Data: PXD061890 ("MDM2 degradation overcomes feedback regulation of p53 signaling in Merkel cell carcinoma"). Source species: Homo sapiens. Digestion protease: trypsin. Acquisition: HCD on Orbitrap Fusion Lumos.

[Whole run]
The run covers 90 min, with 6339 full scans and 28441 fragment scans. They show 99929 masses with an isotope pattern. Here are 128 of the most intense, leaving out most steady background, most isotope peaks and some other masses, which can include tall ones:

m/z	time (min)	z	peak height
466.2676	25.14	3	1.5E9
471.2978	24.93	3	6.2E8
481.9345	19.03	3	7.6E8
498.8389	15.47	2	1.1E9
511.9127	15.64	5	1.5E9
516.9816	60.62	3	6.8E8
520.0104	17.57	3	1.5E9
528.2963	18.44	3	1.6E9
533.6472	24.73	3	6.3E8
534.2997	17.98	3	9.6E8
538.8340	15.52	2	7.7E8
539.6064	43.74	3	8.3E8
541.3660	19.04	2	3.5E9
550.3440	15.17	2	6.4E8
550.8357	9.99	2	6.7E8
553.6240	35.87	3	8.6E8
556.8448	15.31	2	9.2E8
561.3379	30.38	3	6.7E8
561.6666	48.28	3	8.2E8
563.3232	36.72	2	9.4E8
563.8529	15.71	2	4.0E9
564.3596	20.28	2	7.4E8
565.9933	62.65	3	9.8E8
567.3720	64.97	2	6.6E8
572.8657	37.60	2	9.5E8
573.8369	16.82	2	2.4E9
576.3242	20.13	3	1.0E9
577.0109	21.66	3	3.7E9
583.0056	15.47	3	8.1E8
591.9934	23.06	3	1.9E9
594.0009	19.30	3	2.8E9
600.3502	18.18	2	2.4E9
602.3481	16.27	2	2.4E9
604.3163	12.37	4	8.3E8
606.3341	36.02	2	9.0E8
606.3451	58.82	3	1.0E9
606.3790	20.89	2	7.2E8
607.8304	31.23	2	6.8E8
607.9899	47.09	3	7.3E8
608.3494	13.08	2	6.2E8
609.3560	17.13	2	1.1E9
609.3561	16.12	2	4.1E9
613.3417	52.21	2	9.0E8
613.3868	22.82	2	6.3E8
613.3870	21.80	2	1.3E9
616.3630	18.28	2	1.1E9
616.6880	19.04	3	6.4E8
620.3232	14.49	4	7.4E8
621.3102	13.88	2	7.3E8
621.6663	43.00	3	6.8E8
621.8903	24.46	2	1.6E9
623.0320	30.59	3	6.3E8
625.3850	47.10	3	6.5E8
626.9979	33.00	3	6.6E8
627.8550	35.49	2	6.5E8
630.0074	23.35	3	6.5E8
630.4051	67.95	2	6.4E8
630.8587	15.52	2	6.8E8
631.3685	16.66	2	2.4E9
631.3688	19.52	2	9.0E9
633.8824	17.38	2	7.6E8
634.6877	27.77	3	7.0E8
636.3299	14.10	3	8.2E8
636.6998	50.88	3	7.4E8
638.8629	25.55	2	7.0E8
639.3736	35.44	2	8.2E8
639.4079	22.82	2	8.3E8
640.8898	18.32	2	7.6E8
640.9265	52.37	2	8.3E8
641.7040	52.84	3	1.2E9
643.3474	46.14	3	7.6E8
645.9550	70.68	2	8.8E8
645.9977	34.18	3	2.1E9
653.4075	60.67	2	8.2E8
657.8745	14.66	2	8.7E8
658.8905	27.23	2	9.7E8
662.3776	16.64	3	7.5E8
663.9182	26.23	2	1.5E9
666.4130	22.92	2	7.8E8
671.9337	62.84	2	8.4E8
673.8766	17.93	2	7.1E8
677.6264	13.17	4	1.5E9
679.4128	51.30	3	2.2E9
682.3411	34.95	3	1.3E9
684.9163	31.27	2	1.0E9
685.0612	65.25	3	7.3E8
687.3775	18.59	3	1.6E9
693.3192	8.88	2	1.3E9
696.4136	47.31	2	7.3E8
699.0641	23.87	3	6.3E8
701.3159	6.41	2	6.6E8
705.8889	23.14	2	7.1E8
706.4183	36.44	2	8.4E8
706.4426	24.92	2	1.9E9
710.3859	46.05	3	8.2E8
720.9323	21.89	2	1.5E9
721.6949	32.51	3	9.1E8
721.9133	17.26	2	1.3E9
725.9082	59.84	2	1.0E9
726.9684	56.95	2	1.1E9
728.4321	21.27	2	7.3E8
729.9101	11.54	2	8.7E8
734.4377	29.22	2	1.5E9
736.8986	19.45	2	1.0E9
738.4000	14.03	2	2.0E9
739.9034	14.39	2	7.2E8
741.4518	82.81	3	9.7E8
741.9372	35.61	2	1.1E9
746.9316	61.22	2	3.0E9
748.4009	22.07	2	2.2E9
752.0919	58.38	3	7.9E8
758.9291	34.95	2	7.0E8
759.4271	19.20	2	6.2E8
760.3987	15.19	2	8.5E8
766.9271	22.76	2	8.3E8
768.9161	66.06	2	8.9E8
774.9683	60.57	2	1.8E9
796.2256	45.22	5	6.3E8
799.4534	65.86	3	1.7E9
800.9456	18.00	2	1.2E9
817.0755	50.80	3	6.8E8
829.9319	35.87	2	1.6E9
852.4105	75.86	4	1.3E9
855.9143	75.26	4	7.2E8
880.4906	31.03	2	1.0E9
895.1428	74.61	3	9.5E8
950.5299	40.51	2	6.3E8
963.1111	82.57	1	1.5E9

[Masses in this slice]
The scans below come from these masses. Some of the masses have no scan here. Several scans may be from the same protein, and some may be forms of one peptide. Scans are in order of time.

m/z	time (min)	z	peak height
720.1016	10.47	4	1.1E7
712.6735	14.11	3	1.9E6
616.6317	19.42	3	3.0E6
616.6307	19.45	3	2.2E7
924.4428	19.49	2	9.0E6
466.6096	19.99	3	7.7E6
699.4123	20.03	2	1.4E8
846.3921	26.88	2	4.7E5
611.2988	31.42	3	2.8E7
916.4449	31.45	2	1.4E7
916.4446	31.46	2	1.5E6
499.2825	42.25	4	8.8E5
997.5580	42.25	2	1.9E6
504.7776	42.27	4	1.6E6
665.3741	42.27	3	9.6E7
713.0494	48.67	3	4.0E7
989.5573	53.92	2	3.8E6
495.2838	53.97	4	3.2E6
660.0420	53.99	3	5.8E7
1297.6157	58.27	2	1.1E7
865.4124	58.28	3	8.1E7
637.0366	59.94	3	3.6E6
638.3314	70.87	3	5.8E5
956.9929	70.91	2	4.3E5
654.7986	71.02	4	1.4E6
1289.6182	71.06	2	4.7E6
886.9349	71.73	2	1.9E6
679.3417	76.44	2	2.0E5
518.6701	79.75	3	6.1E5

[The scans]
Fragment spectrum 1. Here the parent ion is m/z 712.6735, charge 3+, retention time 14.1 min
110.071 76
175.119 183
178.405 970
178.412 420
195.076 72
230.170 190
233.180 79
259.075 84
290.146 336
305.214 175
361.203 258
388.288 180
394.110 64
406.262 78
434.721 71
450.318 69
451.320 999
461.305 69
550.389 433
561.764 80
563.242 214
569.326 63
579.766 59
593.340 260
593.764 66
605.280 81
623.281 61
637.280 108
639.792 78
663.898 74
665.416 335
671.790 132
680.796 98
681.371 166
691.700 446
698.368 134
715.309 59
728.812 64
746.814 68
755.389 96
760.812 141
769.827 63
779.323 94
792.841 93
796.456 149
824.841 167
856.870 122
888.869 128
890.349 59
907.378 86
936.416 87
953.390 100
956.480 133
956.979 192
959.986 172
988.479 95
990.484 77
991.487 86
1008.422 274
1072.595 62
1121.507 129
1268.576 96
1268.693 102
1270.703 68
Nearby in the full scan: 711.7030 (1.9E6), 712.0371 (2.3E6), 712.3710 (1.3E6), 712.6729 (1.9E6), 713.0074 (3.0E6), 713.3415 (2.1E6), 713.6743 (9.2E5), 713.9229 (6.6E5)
Candidate peptides:
- C[Carbamidomethyl]K[TMTpro]QM[Oxidation]FLTQTDTGDDR 99%
Source protein: DNA-dependent protein kinase catalytic subunit (PRKDC, P78527)
Assigned peaks: 290.146 [y2], 1008.422 [y9], 593.340 [b2], 361.203 [b3(2+)], 563.242 [y5], 175.119 [y1], 305.214 [tag ion], 1121.507 [y10], 1268.576 [y11], 779.323 [y7], 907.378 [y8], 434.721 [b4(2+)], 890.349 [y8-17]

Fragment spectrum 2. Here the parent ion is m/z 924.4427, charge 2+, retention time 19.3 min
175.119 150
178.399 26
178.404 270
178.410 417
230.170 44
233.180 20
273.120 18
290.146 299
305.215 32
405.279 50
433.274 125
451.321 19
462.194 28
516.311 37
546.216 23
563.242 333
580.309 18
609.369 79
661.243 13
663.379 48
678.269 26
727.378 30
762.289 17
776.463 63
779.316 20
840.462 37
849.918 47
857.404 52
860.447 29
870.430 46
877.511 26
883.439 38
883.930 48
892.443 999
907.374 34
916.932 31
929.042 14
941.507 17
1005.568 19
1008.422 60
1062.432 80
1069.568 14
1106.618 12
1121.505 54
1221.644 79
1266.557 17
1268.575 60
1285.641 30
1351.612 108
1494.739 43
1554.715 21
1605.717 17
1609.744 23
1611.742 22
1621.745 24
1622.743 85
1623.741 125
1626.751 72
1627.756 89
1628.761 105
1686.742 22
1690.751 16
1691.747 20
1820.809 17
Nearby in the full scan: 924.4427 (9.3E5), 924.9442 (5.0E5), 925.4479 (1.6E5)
Against scan 1, this peptide measures about 288.13 Da lighter. Recurring here: that scan's y1, y2, y5, y7, y8, y9, y10 and y11.
Candidate peptides:
- [TMTpro]-QM[Oxidation]FLTQTDTGDDR 99%
Source protein: DNA-dependent protein kinase catalytic subunit (PRKDC, P78527)
Assigned peaks: 892.443 [parent-64(2+)], 563.242 [y5], 290.146 [y2], 175.119 [y1], 433.274 [b1], 1351.612 [y12-64], 1221.644 [b8-64], 776.463 [b4-64], 1008.422 [y9], 1268.575 [y11], 1121.505 [y10], 405.279 [a1], 663.379 [b3-64], 1494.739 [b11-64], 840.462 [b4], 516.311 [b2-64], 907.374 [y8], 305.215 [tag ion], 1285.641 [b8], 727.378 [b3], 462.194 [y4], 877.511 [b5-64], 678.269 [y6], 546.216 [y5-17], 779.316 [y7], 1005.568 [b6-64], 580.309 [b2], 273.120 [y2-17], 941.507 [b5], 762.289 [y7-17], 1069.568 [b6], 661.243 [y6-17], 1106.618 [b7-64]

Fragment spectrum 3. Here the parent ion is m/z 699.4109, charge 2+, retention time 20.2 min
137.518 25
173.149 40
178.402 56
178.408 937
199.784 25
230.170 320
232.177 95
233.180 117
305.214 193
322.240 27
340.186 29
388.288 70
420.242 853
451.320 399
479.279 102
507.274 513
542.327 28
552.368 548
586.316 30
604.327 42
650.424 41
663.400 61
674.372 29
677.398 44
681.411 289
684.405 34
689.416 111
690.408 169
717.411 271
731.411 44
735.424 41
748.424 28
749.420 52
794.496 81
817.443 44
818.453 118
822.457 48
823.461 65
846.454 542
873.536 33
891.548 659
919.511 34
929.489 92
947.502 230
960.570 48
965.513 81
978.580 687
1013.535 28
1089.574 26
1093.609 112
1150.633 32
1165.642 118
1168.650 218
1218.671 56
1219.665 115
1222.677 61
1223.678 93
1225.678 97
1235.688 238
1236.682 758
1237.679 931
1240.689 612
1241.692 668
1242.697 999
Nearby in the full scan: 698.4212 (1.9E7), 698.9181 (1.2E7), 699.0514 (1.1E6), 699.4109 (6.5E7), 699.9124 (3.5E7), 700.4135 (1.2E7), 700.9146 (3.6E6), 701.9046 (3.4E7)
Candidate peptides:
- [TMTpro]-DSPLETK[TMTpro] 99%
Source protein: DNA-dependent protein kinase catalytic subunit (PRKDC, P78527)
Assigned peaks: 420.242 [b1], 978.580 [y6], 891.548 [y5], 552.368 [y2], 846.454 [b5], 507.274 [b2], 451.320 [y1], 681.411 [y3], 717.411 [b4], 947.502 [b6], 305.214 [tag ion], 690.408 [parent-18(2+)], 818.453 [a5], 689.416 [a4], 479.279 [a2], 929.489 [b6-18], 794.496 [y4], 663.400 [y3-18], 960.570 [y6-18], 604.327 [b3], 919.511 [a6], 873.536 [y5-18], 586.316 [b3-18], 340.186 [int PLE]

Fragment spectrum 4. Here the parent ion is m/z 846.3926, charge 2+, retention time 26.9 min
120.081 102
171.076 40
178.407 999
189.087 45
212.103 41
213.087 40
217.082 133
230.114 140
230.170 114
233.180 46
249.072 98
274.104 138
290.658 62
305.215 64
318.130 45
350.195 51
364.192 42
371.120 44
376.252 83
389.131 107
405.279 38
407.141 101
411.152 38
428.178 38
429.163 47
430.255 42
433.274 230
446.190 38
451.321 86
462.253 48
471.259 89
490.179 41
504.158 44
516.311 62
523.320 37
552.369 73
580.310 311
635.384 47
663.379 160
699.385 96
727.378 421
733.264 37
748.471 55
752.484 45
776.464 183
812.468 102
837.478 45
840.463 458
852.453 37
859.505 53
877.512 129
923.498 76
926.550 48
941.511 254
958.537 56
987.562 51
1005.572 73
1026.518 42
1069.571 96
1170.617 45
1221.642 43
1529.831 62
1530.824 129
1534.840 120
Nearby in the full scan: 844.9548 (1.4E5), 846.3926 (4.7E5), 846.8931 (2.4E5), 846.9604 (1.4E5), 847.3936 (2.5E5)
Against scan 2, this peptide measures about 156.10 Da lighter. Recurring here: that scan's b1, b2, b3, b4, b5 and b6. Moved by the same mass: that scan's y5 to 407.141 (y4 here).
Candidate peptides:
- [TMTpro]-QM[Oxidation]FLTQTDTGDD 99%
Source protein: DNA-dependent protein kinase catalytic subunit (PRKDC, P78527)
Assigned peaks: 840.463 [b4], 727.378 [b3], 580.310 [b2], 941.511 [b5], 433.274 [b1], 776.464 [b4-64], 663.379 [b3-64], 274.104 [int DTG], 877.512 [b5-64], 389.131 [y4-18], 120.081 [immonium F], 812.468 [a4], 407.141 [y4], 249.072 [y2], 1069.571 [b6], 699.385 [a3], 923.498 [b5-18], 1005.572 [b6-64], 305.215 [tag ion], 516.311 [b2-64], 1170.617 [b7], 318.130 [int TDT], 504.158 [y5-18], 1221.642 [b8-64], 446.190 [int TQTD], 405.279 [a1], 733.264 [y7-18]

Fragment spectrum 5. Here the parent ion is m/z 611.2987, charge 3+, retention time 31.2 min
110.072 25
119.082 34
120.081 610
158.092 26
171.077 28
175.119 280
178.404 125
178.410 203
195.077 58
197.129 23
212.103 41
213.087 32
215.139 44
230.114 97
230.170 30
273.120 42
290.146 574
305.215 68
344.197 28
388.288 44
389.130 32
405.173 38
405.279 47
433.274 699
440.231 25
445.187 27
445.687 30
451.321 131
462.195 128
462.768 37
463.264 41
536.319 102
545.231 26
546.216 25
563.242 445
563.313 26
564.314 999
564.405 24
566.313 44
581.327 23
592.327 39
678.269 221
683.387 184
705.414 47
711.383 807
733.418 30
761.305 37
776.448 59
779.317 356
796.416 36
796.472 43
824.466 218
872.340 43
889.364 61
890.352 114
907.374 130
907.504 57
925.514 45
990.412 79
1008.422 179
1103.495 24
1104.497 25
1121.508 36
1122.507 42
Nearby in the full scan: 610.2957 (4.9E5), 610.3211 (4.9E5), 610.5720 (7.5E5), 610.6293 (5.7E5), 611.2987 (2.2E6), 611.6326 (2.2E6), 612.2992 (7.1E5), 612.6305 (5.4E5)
Compared with scan 2, this peptide measures about 16.00 Da lighter. Recurring here: scan 2's y2, y4, y5, y6, y7, y8, y9 and y10. Moved by the same mass: that scan's b2 to 564.314, b3 to 711.383, b4 to 824.466, b5 to 925.514.
Candidate peptides:
- [TMTpro]-QMFLTQTDTGDDR 99%
Source protein: DNA-dependent protein kinase catalytic subunit (PRKDC, P78527)
Assigned peaks: 564.314 [b2], 711.383 [b3], 433.274 [b1], 120.081 [immonium F], 290.146 [y2], 563.242 [y5], 779.317 [y7], 175.119 [y1], 678.269 [y6], 824.466 [b4], 683.387 [a3], 1008.422 [y9], 907.374 [y8], 462.195 [y4], 890.352 [y8-17], 536.319 [a2], 230.114 [int TQ], 990.412 [y9-18], 305.215 [tag ion], 889.364 [y8-18], 907.504 [b5-18], 405.279 [a1], 925.514 [b5], 215.139 [int LT], 796.472 [a4], 273.120 [y2-17], 1122.507 [y10+i], 212.103 [int TQ-18], 405.173 [y3], 761.305 [y7-18], 1121.508 [y10], 389.130 [int DTGD], 445.687 [y8-18(2+)+i], 445.187 [y8-18(2+)], 158.092 [y1-17], 545.231 [y5-18], 546.216 [y5-17], 1104.497 [y10-18+i], 1103.495 [y10-18], 197.129 [int LT-18]

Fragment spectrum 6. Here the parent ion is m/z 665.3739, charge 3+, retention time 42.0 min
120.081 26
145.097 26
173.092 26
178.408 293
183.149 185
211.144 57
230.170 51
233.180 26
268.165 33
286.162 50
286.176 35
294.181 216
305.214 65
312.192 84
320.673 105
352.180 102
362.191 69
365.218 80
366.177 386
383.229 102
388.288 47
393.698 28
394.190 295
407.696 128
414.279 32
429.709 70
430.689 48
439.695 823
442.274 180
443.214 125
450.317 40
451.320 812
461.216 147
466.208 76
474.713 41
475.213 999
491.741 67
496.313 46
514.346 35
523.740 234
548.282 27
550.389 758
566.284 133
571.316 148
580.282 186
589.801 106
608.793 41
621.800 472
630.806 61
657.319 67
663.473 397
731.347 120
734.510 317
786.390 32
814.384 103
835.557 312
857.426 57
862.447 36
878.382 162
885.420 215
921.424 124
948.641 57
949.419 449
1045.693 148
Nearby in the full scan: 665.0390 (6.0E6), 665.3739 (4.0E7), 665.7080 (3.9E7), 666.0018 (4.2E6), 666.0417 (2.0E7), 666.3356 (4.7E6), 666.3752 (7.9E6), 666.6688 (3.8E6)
Candidate peptides:
- [TMTpro]-HEC[Carbamidomethyl]M[Oxidation]APLTALVK[TMTpro] 99%
Source protein: DNA-dependent protein kinase catalytic subunit (PRKDC, P78527)
Assigned peaks: 475.213 [b5(2+)], 439.695 [b4(2+)], 451.320 [y1], 550.389 [y2], 621.800 [b8-18(2+)], 949.419 [b5], 663.473 [y3], 366.177 [b3(2+)], 734.510 [y4], 835.557 [y5], 523.740 [b6(2+)], 294.181 [int PLT-18], 885.420 [b5-64], 580.282 [b7(2+)], 183.149 [int PL-28], 442.274 [b1], 878.382 [b4], 571.316 [b2], 1045.693 [y7], 921.424 [a5], 731.347 [b3], 814.384 [b4-64], 383.229 [int APLT], 312.192 [int PLT], 466.208 [b5-18(2+)], 657.319 [b9-18(2+)], 305.214 [tag ion], 630.806 [b8(2+)], 948.641 [y6], 211.144 [int PL], 286.162 [b2(2+)], 430.689 [b4-18(2+)], 496.313 [int PLTAL], 286.176 [int LTA], 514.346 [y7-18(2+)], 268.165 [int LTA-18], 414.279 [a1], 145.097 [int TA-28], 173.092 [int TA]

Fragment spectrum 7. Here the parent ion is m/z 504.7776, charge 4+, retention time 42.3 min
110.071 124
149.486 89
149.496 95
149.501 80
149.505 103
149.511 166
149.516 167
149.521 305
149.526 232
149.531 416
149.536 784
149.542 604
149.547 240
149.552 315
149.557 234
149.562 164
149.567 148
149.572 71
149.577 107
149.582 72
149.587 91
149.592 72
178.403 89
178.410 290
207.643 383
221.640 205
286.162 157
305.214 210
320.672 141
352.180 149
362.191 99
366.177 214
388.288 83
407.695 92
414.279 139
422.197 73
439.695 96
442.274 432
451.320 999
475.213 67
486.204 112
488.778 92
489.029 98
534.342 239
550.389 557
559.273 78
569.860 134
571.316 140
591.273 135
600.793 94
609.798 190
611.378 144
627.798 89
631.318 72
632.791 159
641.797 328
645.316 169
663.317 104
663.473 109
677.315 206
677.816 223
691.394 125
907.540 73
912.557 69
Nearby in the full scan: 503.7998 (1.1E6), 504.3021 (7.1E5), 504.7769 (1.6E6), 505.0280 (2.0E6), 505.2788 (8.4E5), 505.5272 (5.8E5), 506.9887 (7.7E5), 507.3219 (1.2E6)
Candidate peptides: no reliable match

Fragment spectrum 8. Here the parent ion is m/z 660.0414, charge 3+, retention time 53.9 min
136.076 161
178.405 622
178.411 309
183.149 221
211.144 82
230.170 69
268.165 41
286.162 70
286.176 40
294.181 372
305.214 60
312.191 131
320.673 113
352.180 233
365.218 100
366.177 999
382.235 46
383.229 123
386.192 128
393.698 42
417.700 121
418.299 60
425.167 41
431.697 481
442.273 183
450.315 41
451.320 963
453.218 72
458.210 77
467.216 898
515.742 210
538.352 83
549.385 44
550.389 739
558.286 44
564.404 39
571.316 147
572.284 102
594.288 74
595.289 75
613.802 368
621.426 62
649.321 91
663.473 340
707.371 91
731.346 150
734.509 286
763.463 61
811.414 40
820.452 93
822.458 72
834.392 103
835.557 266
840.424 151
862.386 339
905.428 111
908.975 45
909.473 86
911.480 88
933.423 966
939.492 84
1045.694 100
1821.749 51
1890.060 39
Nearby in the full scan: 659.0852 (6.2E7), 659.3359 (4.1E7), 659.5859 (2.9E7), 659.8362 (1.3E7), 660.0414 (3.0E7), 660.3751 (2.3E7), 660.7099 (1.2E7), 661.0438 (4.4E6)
Against scan 6, the neutral mass is about 16.00 Da lighter. Shared peaks include scan 6's b3, b3(2+), y1, y2, y3, y4, y5 and y7. Moved by the same mass, divided by the ion's charge: scan 6's b4 to 862.386, b4(2+) to 431.697, b5 to 933.423, b5(2+) to 467.216, b6(2+) to 515.742.
Candidate peptides:
- [TMTpro]-HEC[Carbamidomethyl]MAPLTALVK[TMTpro] 99%
Source protein: DNA-dependent protein kinase catalytic subunit (PRKDC, P78527)
Assigned peaks: 366.177 [b3(2+)], 933.423 [b5], 451.320 [y1], 467.216 [b5(2+)], 550.389 [y2], 431.697 [b4(2+)], 294.181 [int PLT-18], 613.802 [b8-18(2+)], 663.473 [y3], 862.386 [b4], 734.509 [y4], 835.557 [y5], 183.149 [int PL-28], 515.742 [b6(2+)], 442.273 [b1], 731.346 [b3], 571.316 [b2], 312.191 [int PLT], 383.229 [int APLT], 905.428 [a5], 834.392 [a4], 572.284 [b7(2+)], 1045.694 [y7], 649.321 [b9-18(2+)], 211.144 [int PL], 458.210 [b5-18(2+)], 286.162 [b2(2+)], 305.214 [tag ion], 268.165 [int LTA-18], 286.176 [int LTA]

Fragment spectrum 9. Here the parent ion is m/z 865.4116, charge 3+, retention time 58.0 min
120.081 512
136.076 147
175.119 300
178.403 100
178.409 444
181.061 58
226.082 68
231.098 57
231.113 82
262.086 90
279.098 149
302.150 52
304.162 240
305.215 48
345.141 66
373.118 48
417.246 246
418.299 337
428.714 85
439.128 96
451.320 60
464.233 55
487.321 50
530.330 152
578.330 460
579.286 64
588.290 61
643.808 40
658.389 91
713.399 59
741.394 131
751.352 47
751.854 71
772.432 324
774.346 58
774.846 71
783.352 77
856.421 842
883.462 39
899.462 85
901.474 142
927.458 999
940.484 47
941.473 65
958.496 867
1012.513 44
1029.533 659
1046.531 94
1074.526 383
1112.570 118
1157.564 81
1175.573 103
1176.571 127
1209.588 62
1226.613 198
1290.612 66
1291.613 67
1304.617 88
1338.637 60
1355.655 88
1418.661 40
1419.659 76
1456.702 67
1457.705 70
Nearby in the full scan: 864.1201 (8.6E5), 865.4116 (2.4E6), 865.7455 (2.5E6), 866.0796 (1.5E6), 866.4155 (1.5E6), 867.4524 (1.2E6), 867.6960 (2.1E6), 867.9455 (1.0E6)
Candidate peptides:
- [TMTpro]-LC[Carbamidomethyl]YDAFTENM[Oxidation]AGENQLLER 99%
Source protein: DNA-dependent protein kinase catalytic subunit (PRKDC, P78527)
Assigned peaks: 927.458 [b5], 958.496 [y8], 856.421 [b4], 1029.533 [y9], 120.081 [immonium F], 578.330 [b2], 1074.526 [b6], 418.299 [b1], 772.432 [y6], 175.119 [y1], 417.246 [y3], 304.162 [y2], 1226.613 [y11-64], 530.330 [y4], 279.098 [int YD], 136.076 [immonium Y], 901.474 [y7], 741.394 [b3], 1176.571 [y10], 1112.570 [y10-64], 1175.573 [b7], 439.128 [int C[Carbamidomethyl]YD], 1046.531 [a6], 658.389 [y5], 262.086 [int NM[Oxidation]], 1355.655 [y12-64], 1304.617 [b8], 899.462 [a5], 1157.564 [b7-18], 1419.659 [y12], 751.854 [y13-18(2+)], 1457.705 [y13-64+i], 1456.702 [y13-64], 1291.613 [y11+i], 1290.612 [y11], 345.141 [int TEN], 941.473 [y8-17], 713.399 [a3], 231.098 [int TE], 305.215 [tag ion], 940.484 [y8-18], 1012.513 [y9-17], 1418.661 [b9], 883.462 [y7-18]

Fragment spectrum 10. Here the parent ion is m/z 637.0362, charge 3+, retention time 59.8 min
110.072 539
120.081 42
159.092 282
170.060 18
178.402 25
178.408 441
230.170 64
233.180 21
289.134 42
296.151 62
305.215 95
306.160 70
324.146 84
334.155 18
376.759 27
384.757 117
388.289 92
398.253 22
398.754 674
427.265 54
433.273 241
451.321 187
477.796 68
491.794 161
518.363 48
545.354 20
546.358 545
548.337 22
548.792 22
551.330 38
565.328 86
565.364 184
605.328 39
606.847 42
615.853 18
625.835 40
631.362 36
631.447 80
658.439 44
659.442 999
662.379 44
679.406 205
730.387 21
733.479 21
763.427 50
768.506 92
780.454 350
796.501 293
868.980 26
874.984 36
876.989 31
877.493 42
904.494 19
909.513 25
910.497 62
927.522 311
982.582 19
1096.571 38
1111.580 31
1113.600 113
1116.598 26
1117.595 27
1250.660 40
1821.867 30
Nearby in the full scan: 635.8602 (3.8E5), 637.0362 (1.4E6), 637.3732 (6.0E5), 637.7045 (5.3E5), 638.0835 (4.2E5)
Candidate peptides:
- [TMTpro]-QLIHWFTNNK[TMTpro] 99%
Source protein: DNA-dependent protein kinase catalytic subunit (PRKDC, P78527)
Assigned peaks: 659.442 [b3], 398.754 [b4(2+)], 546.358 [b2], 110.072 [immonium H], 780.454 [y4], 927.522 [y5], 796.501 [b4], 159.092 [immonium W], 433.273 [b1], 679.406 [y3], 451.321 [y1], 565.364 [y2], 491.794 [b5(2+)], 1113.600 [y6], 305.215 [tag ion], 768.506 [a4], 565.328 [b6(2+)], 324.146 [int HW], 631.447 [a3], 306.160 [int WF-28], 910.497 [y5-17], 296.151 [int HW-28], 763.427 [y4-17], 518.363 [a2], 662.379 [y3-17], 120.081 [immonium F], 606.847 [b7-18(2+)], 625.835 [y7(2+)], 1250.660 [y7], 1096.571 [y6-17], 631.362 [parent-17(3+)], 909.513 [y5-18], 548.792 [y6-17(2+)], 548.337 [y2-17], 982.582 [b5], 615.853 [b7(2+)], 334.155 [int WF]

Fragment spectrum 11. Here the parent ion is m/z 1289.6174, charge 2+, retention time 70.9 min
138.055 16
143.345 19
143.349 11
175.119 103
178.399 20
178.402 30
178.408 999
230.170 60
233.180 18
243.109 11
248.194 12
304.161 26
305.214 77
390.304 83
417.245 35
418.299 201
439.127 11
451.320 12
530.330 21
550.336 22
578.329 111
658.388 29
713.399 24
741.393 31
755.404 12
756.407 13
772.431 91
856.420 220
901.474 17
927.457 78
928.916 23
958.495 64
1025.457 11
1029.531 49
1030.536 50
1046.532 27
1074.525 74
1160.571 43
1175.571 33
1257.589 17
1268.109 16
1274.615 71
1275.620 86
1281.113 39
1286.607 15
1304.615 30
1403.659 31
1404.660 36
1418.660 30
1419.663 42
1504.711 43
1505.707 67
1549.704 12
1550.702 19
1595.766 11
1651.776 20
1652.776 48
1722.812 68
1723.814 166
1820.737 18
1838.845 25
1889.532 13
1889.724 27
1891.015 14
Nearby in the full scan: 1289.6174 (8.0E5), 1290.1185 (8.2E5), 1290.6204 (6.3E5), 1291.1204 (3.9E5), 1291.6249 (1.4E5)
Compared with scan 9, this peptide measures about 15.99 Da lighter. Shared peaks include that scan's y2, y3, y4, y5, y6, y7, y8 and y9. Shifted by that mass: scan 9's y10 to 1160.571, y11 to 1274.615, y12 to 1403.659.
Candidate peptides:
- [TMTpro]-LC[Carbamidomethyl]YDAFTENMAGENQLLER 99%
Source protein: DNA-dependent protein kinase catalytic subunit (PRKDC, P78527)
Assigned peaks: 856.420 [b4], 418.299 [b1], 578.329 [b2], 175.119 [y1], 772.431 [y6], 1275.620 [y11+i], 390.304 [a1], 927.457 [b5], 305.214 [tag ion], 1074.525 [b6], 1274.615 [y11], 1722.812 [y15], 1505.707 [y13+i], 958.495 [y8], 1030.536 [y9+i], 1029.531 [y9], 1160.571 [y10], 1504.711 [y13], 1419.663 [b9+i], 1281.113 [parent-17(2+)], 1404.660 [y12+i], 417.245 [y3], 1175.571 [b7], 741.393 [b3], 1403.659 [y12], 1304.615 [b8], 1418.660 [b9], 658.388 [y5], 1046.532 [a6], 304.161 [y2], 713.399 [a3], 550.336 [a2], 530.330 [y4], 1651.776 [y14], 1550.702 [b10+i], 1257.589 [y11-17], 901.474 [y7], 1286.607 [b8-18], 1549.704 [b10], 755.404 [y6-17], 439.127 [int C[Carbamidomethyl]YD], 243.109 [int NQ]

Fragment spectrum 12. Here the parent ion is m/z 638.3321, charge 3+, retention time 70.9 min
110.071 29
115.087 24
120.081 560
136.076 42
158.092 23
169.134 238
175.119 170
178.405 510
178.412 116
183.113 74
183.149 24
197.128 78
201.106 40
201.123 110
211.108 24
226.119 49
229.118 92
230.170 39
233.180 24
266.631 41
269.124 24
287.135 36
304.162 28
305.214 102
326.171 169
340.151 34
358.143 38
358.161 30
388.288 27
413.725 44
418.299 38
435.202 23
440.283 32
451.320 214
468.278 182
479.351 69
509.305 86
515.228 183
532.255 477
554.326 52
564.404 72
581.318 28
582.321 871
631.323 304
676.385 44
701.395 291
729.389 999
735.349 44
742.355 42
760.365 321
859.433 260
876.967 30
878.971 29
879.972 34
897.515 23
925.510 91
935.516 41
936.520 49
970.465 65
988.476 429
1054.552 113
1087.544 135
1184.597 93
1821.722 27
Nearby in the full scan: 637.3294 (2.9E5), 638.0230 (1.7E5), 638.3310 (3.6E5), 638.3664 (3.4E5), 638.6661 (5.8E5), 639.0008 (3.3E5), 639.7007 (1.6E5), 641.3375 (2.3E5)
Candidate peptides:
- [TMTpro]-YNFPVEVEVPMER 99%
Source protein: DNA-dependent protein kinase catalytic subunit (PRKDC, P78527)
Assigned peaks: 729.389 [b3], 582.321 [b2], 120.081 [immonium F], 532.255 [y4], 988.476 [y8], 760.365 [y6], 631.323 [y5], 701.395 [a3], 859.433 [y7], 169.134 [int PV-28], 515.228 [y4-17], 468.278 [b1], 175.119 [y1], 326.171 [int PVE], 1087.544 [y9], 1054.552 [b6], 201.123 [int VE-28], 305.214 [tag ion], 1184.597 [y10], 229.118 [int VE], 925.510 [b5], 197.128 [int PV], 970.465 [y8-18], 554.326 [a2], 742.355 [y6-18], 136.076 [immonium Y], 266.631 [y4(2+)], 358.143 [int PME], 287.135 [y2-17], 340.151 [int EVE-18], 440.283 [a1], 358.161 [int EVE], 304.162 [y2], 211.108 [int VE-18], 158.092 [y1-17], 897.515 [a5], 435.202 [y3]

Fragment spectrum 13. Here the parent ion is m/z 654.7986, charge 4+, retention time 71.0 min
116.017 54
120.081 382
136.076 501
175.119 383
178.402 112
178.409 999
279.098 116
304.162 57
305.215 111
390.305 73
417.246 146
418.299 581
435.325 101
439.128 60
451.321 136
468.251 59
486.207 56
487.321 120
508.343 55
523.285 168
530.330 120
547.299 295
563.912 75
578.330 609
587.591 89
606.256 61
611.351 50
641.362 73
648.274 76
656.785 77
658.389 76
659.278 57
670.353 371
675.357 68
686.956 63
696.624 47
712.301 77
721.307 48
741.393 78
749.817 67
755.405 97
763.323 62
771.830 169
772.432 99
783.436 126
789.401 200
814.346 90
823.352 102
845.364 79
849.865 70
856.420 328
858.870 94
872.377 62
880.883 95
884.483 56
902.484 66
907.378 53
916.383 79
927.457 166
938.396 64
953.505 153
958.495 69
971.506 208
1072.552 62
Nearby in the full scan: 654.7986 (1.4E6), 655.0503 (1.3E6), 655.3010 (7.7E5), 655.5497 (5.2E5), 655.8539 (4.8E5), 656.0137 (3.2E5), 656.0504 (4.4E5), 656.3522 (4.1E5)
Compared with scan 11, the neutral mass is about 37.95 Da heavier. The peaks in common include scan 11's b5, y1, y2, y3, y4, y5, y6 and y8.
Candidate peptides:
- [TMTpro]-LC[Carbamidomethyl]YDAFTENMAGENQLLER plus a calcium ion in place of two protons (+37.947 Da), site not determined 90%
Source protein: DNA-dependent protein kinase catalytic subunit (PRKDC, P78527)
Assigned peaks: 578.330 [b2], 418.299 [b1], 136.076 [immonium Y], 175.119 [y1], 120.081 [immonium F], 856.420 [b4], 771.830 [y13(2+)], 927.457 [b5], 417.246 [y3], 530.330 [y4], 279.098 [int YD], 305.215 [tag ion], 772.432 [y6], 755.405 [y6-17], 880.883 [y15(2+)], 845.364 [y14(2+)], 741.393 [b3], 712.301 [y12-18(2+)], 658.389 [y5], 641.362 [y5-17], 390.305 [a1], 958.495 [y8], 938.396 [y16(2+)], 872.377 [y15-17(2+)], 763.323 [y13-17(2+)], 439.128 [int C[Carbamidomethyl]YD], 304.162 [y2], 721.307 [y12(2+)]

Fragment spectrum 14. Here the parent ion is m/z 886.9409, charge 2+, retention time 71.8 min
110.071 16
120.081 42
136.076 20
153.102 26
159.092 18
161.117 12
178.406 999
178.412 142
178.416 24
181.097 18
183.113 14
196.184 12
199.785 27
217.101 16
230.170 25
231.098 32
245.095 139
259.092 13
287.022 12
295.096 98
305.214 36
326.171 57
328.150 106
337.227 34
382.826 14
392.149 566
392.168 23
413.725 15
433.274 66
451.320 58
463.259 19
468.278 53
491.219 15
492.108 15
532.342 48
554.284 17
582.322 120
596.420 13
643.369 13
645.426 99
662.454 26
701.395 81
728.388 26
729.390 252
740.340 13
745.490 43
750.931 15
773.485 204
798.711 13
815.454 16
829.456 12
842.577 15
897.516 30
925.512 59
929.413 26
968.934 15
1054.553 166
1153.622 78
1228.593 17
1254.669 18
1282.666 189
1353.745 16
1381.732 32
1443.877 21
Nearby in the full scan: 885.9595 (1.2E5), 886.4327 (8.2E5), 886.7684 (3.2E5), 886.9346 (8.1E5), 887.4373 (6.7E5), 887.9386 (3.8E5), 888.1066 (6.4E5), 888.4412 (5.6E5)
Against scan 12, the neutral mass is about 140.11 Da lighter. Recurring here: that scan's b1, b2, b3, b5 and b6. Shifted by that mass: that scan's y3 to 295.096 (y2 here), y4 to 392.149 (y3 here), y5 to 491.219 (y4 here).
Candidate peptides:
- [TMTpro]-YNFPVEVEVPM[Oxidation]E 99%
Source protein: DNA-dependent protein kinase catalytic subunit (PRKDC, P78527)
Assigned peaks: 392.149 [y3], 729.390 [b3], 1282.666 [b8], 1054.553 [b6], 245.095 [int PM[Oxidation]], 582.322 [b2], 328.150 [y3-64], 295.096 [y2], 701.395 [a3], 1153.622 [b7], 925.512 [b5], 326.171 [int PVE], 468.278 [b1], 120.081 [immonium F], 305.214 [tag ion], 1381.732 [b9], 231.098 [y2-64], 897.516 [a5], 136.076 [immonium Y], 1254.669 [a8], 554.284 [int PVEVE], 217.101 [int PM[Oxidation]-28], 1353.745 [a9], 491.219 [y4]

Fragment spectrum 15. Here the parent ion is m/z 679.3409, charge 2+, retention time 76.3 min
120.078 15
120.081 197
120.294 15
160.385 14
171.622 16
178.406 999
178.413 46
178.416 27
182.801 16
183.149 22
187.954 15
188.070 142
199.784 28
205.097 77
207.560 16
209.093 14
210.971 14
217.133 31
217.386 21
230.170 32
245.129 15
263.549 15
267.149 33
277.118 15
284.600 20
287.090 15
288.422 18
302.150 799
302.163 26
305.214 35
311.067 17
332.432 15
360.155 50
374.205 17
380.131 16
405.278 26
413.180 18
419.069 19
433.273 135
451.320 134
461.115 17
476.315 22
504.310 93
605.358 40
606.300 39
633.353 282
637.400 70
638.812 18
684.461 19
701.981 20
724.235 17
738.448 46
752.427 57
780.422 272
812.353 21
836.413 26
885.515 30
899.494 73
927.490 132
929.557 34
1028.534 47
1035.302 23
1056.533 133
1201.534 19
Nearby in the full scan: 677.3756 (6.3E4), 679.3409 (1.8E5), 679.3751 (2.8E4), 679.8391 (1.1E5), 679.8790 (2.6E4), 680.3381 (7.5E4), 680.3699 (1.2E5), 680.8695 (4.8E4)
Candidate peptides:
- [TMTpro]-QAEFFEPW 99%
Source protein: DNA-dependent protein kinase catalytic subunit (PRKDC, P78527)
Assigned peaks: 302.150 [y2], 633.353 [b3], 780.422 [b4], 120.081 [immonium F], 433.273 [b1], 1056.533 [b6], 927.490 [b5], 504.310 [b2], 205.097 [y1], 899.494 [a5], 752.427 [a4], 1028.534 [a6], 605.358 [a3], 305.214 [tag ion], 405.278 [a1], 476.315 [a2], 413.180 [y3-18], 277.118 [int EF]

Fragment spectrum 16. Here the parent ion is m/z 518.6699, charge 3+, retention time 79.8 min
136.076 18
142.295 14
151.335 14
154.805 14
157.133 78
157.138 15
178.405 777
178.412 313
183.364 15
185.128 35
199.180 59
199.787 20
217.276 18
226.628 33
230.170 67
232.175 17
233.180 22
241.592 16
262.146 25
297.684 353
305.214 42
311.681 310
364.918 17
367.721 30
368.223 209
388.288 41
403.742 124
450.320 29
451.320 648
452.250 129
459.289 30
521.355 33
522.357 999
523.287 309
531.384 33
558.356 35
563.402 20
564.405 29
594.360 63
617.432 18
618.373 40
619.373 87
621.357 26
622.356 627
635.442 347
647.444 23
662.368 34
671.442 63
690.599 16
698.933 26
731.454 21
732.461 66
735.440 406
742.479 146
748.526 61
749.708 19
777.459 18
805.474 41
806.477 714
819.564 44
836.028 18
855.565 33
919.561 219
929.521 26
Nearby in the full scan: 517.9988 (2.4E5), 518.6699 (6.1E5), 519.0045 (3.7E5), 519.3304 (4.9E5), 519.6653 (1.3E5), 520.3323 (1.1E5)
Candidate peptides:
- [TMTpro]-M[Oxidation]AVLALLAK[TMTpro] 99%
Source protein: DNA-dependent protein kinase catalytic subunit (PRKDC, P78527)
Assigned peaks: 522.357 [y2], 806.477 [b5], 451.320 [y1], 622.356 [b3], 735.440 [b4], 635.442 [y3], 523.287 [b2], 919.561 [b6], 742.479 [b5-64], 452.250 [b1], 157.133 [int LA-28], 671.442 [b4-64], 594.360 [a3], 748.526 [y4], 819.564 [y5], 305.214 [tag ion], 185.128 [int LA], 558.356 [b3-64], 855.565 [b6-64], 459.289 [b2-64], 617.432 [y3-18]

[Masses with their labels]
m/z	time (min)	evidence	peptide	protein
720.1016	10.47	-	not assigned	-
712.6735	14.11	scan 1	C[Carbamidomethyl]K[TMTpro]QM[Oxidation]FLTQTDTGDDR	PRKDC
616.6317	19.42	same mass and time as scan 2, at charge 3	[TMTpro]-QM[Oxidation]FLTQTDTGDDR	PRKDC
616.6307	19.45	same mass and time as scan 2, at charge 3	[TMTpro]-QM[Oxidation]FLTQTDTGDDR	PRKDC
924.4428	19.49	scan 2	[TMTpro]-QM[Oxidation]FLTQTDTGDDR	PRKDC
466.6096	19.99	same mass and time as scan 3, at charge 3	[TMTpro]-DSPLETK[TMTpro]	PRKDC
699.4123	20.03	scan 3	[TMTpro]-DSPLETK[TMTpro]	PRKDC
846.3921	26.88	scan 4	[TMTpro]-QM[Oxidation]FLTQTDTGDD	PRKDC
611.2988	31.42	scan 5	[TMTpro]-QMFLTQTDTGDDR	PRKDC
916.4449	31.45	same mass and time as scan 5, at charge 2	[TMTpro]-QMFLTQTDTGDDR	PRKDC
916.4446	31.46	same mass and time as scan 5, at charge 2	[TMTpro]-QMFLTQTDTGDDR	PRKDC
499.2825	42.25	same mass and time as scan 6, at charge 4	[TMTpro]-HEC[Carbamidomethyl]M[Oxidation]APLTALVK[TMTpro]	PRKDC
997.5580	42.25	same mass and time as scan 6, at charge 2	[TMTpro]-HEC[Carbamidomethyl]M[Oxidation]APLTALVK[TMTpro]	PRKDC
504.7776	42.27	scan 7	not assigned	-
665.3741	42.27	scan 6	[TMTpro]-HEC[Carbamidomethyl]M[Oxidation]APLTALVK[TMTpro]	PRKDC
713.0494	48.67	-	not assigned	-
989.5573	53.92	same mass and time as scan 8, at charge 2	[TMTpro]-HEC[Carbamidomethyl]MAPLTALVK[TMTpro]	PRKDC
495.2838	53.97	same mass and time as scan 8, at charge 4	[TMTpro]-HEC[Carbamidomethyl]MAPLTALVK[TMTpro]	PRKDC
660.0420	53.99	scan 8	[TMTpro]-HEC[Carbamidomethyl]MAPLTALVK[TMTpro]	PRKDC
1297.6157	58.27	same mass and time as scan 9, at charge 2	[TMTpro]-LC[Carbamidomethyl]YDAFTENM[Oxidation]AGENQLLER	PRKDC
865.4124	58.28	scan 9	[TMTpro]-LC[Carbamidomethyl]YDAFTENM[Oxidation]AGENQLLER	PRKDC
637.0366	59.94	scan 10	[TMTpro]-QLIHWFTNNK[TMTpro]	PRKDC
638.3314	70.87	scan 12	[TMTpro]-YNFPVEVEVPMER	PRKDC
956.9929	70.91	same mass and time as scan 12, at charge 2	[TMTpro]-YNFPVEVEVPMER	PRKDC
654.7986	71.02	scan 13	[TMTpro]-LC[Carbamidomethyl]YDAFTENMAGENQLLER with a calcium ion in place of two protons (+37.947 Da) (unlocalised)	PRKDC
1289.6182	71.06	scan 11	[TMTpro]-LC[Carbamidomethyl]YDAFTENMAGENQLLER	PRKDC
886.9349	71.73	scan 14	[TMTpro]-YNFPVEVEVPM[Oxidation]E	PRKDC
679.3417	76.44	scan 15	[TMTpro]-QAEFFEPW	PRKDC
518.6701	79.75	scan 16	[TMTpro]-M[Oxidation]AVLALLAK[TMTpro]	PRKDC

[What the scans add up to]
- Scans 1, 2, 3, 4, 5, 6, 8, 9, 10, 11, 12, 13, 14, 15 and 16: 11 peptides of DNA-dependent protein kinase catalytic subunit (PRKDC, P78527). These scans cover residues 392-406, 638-645, 990-999, 1636-1651, 1918-1936, 1988-2000 and 2091-2102 of its 4128 residues.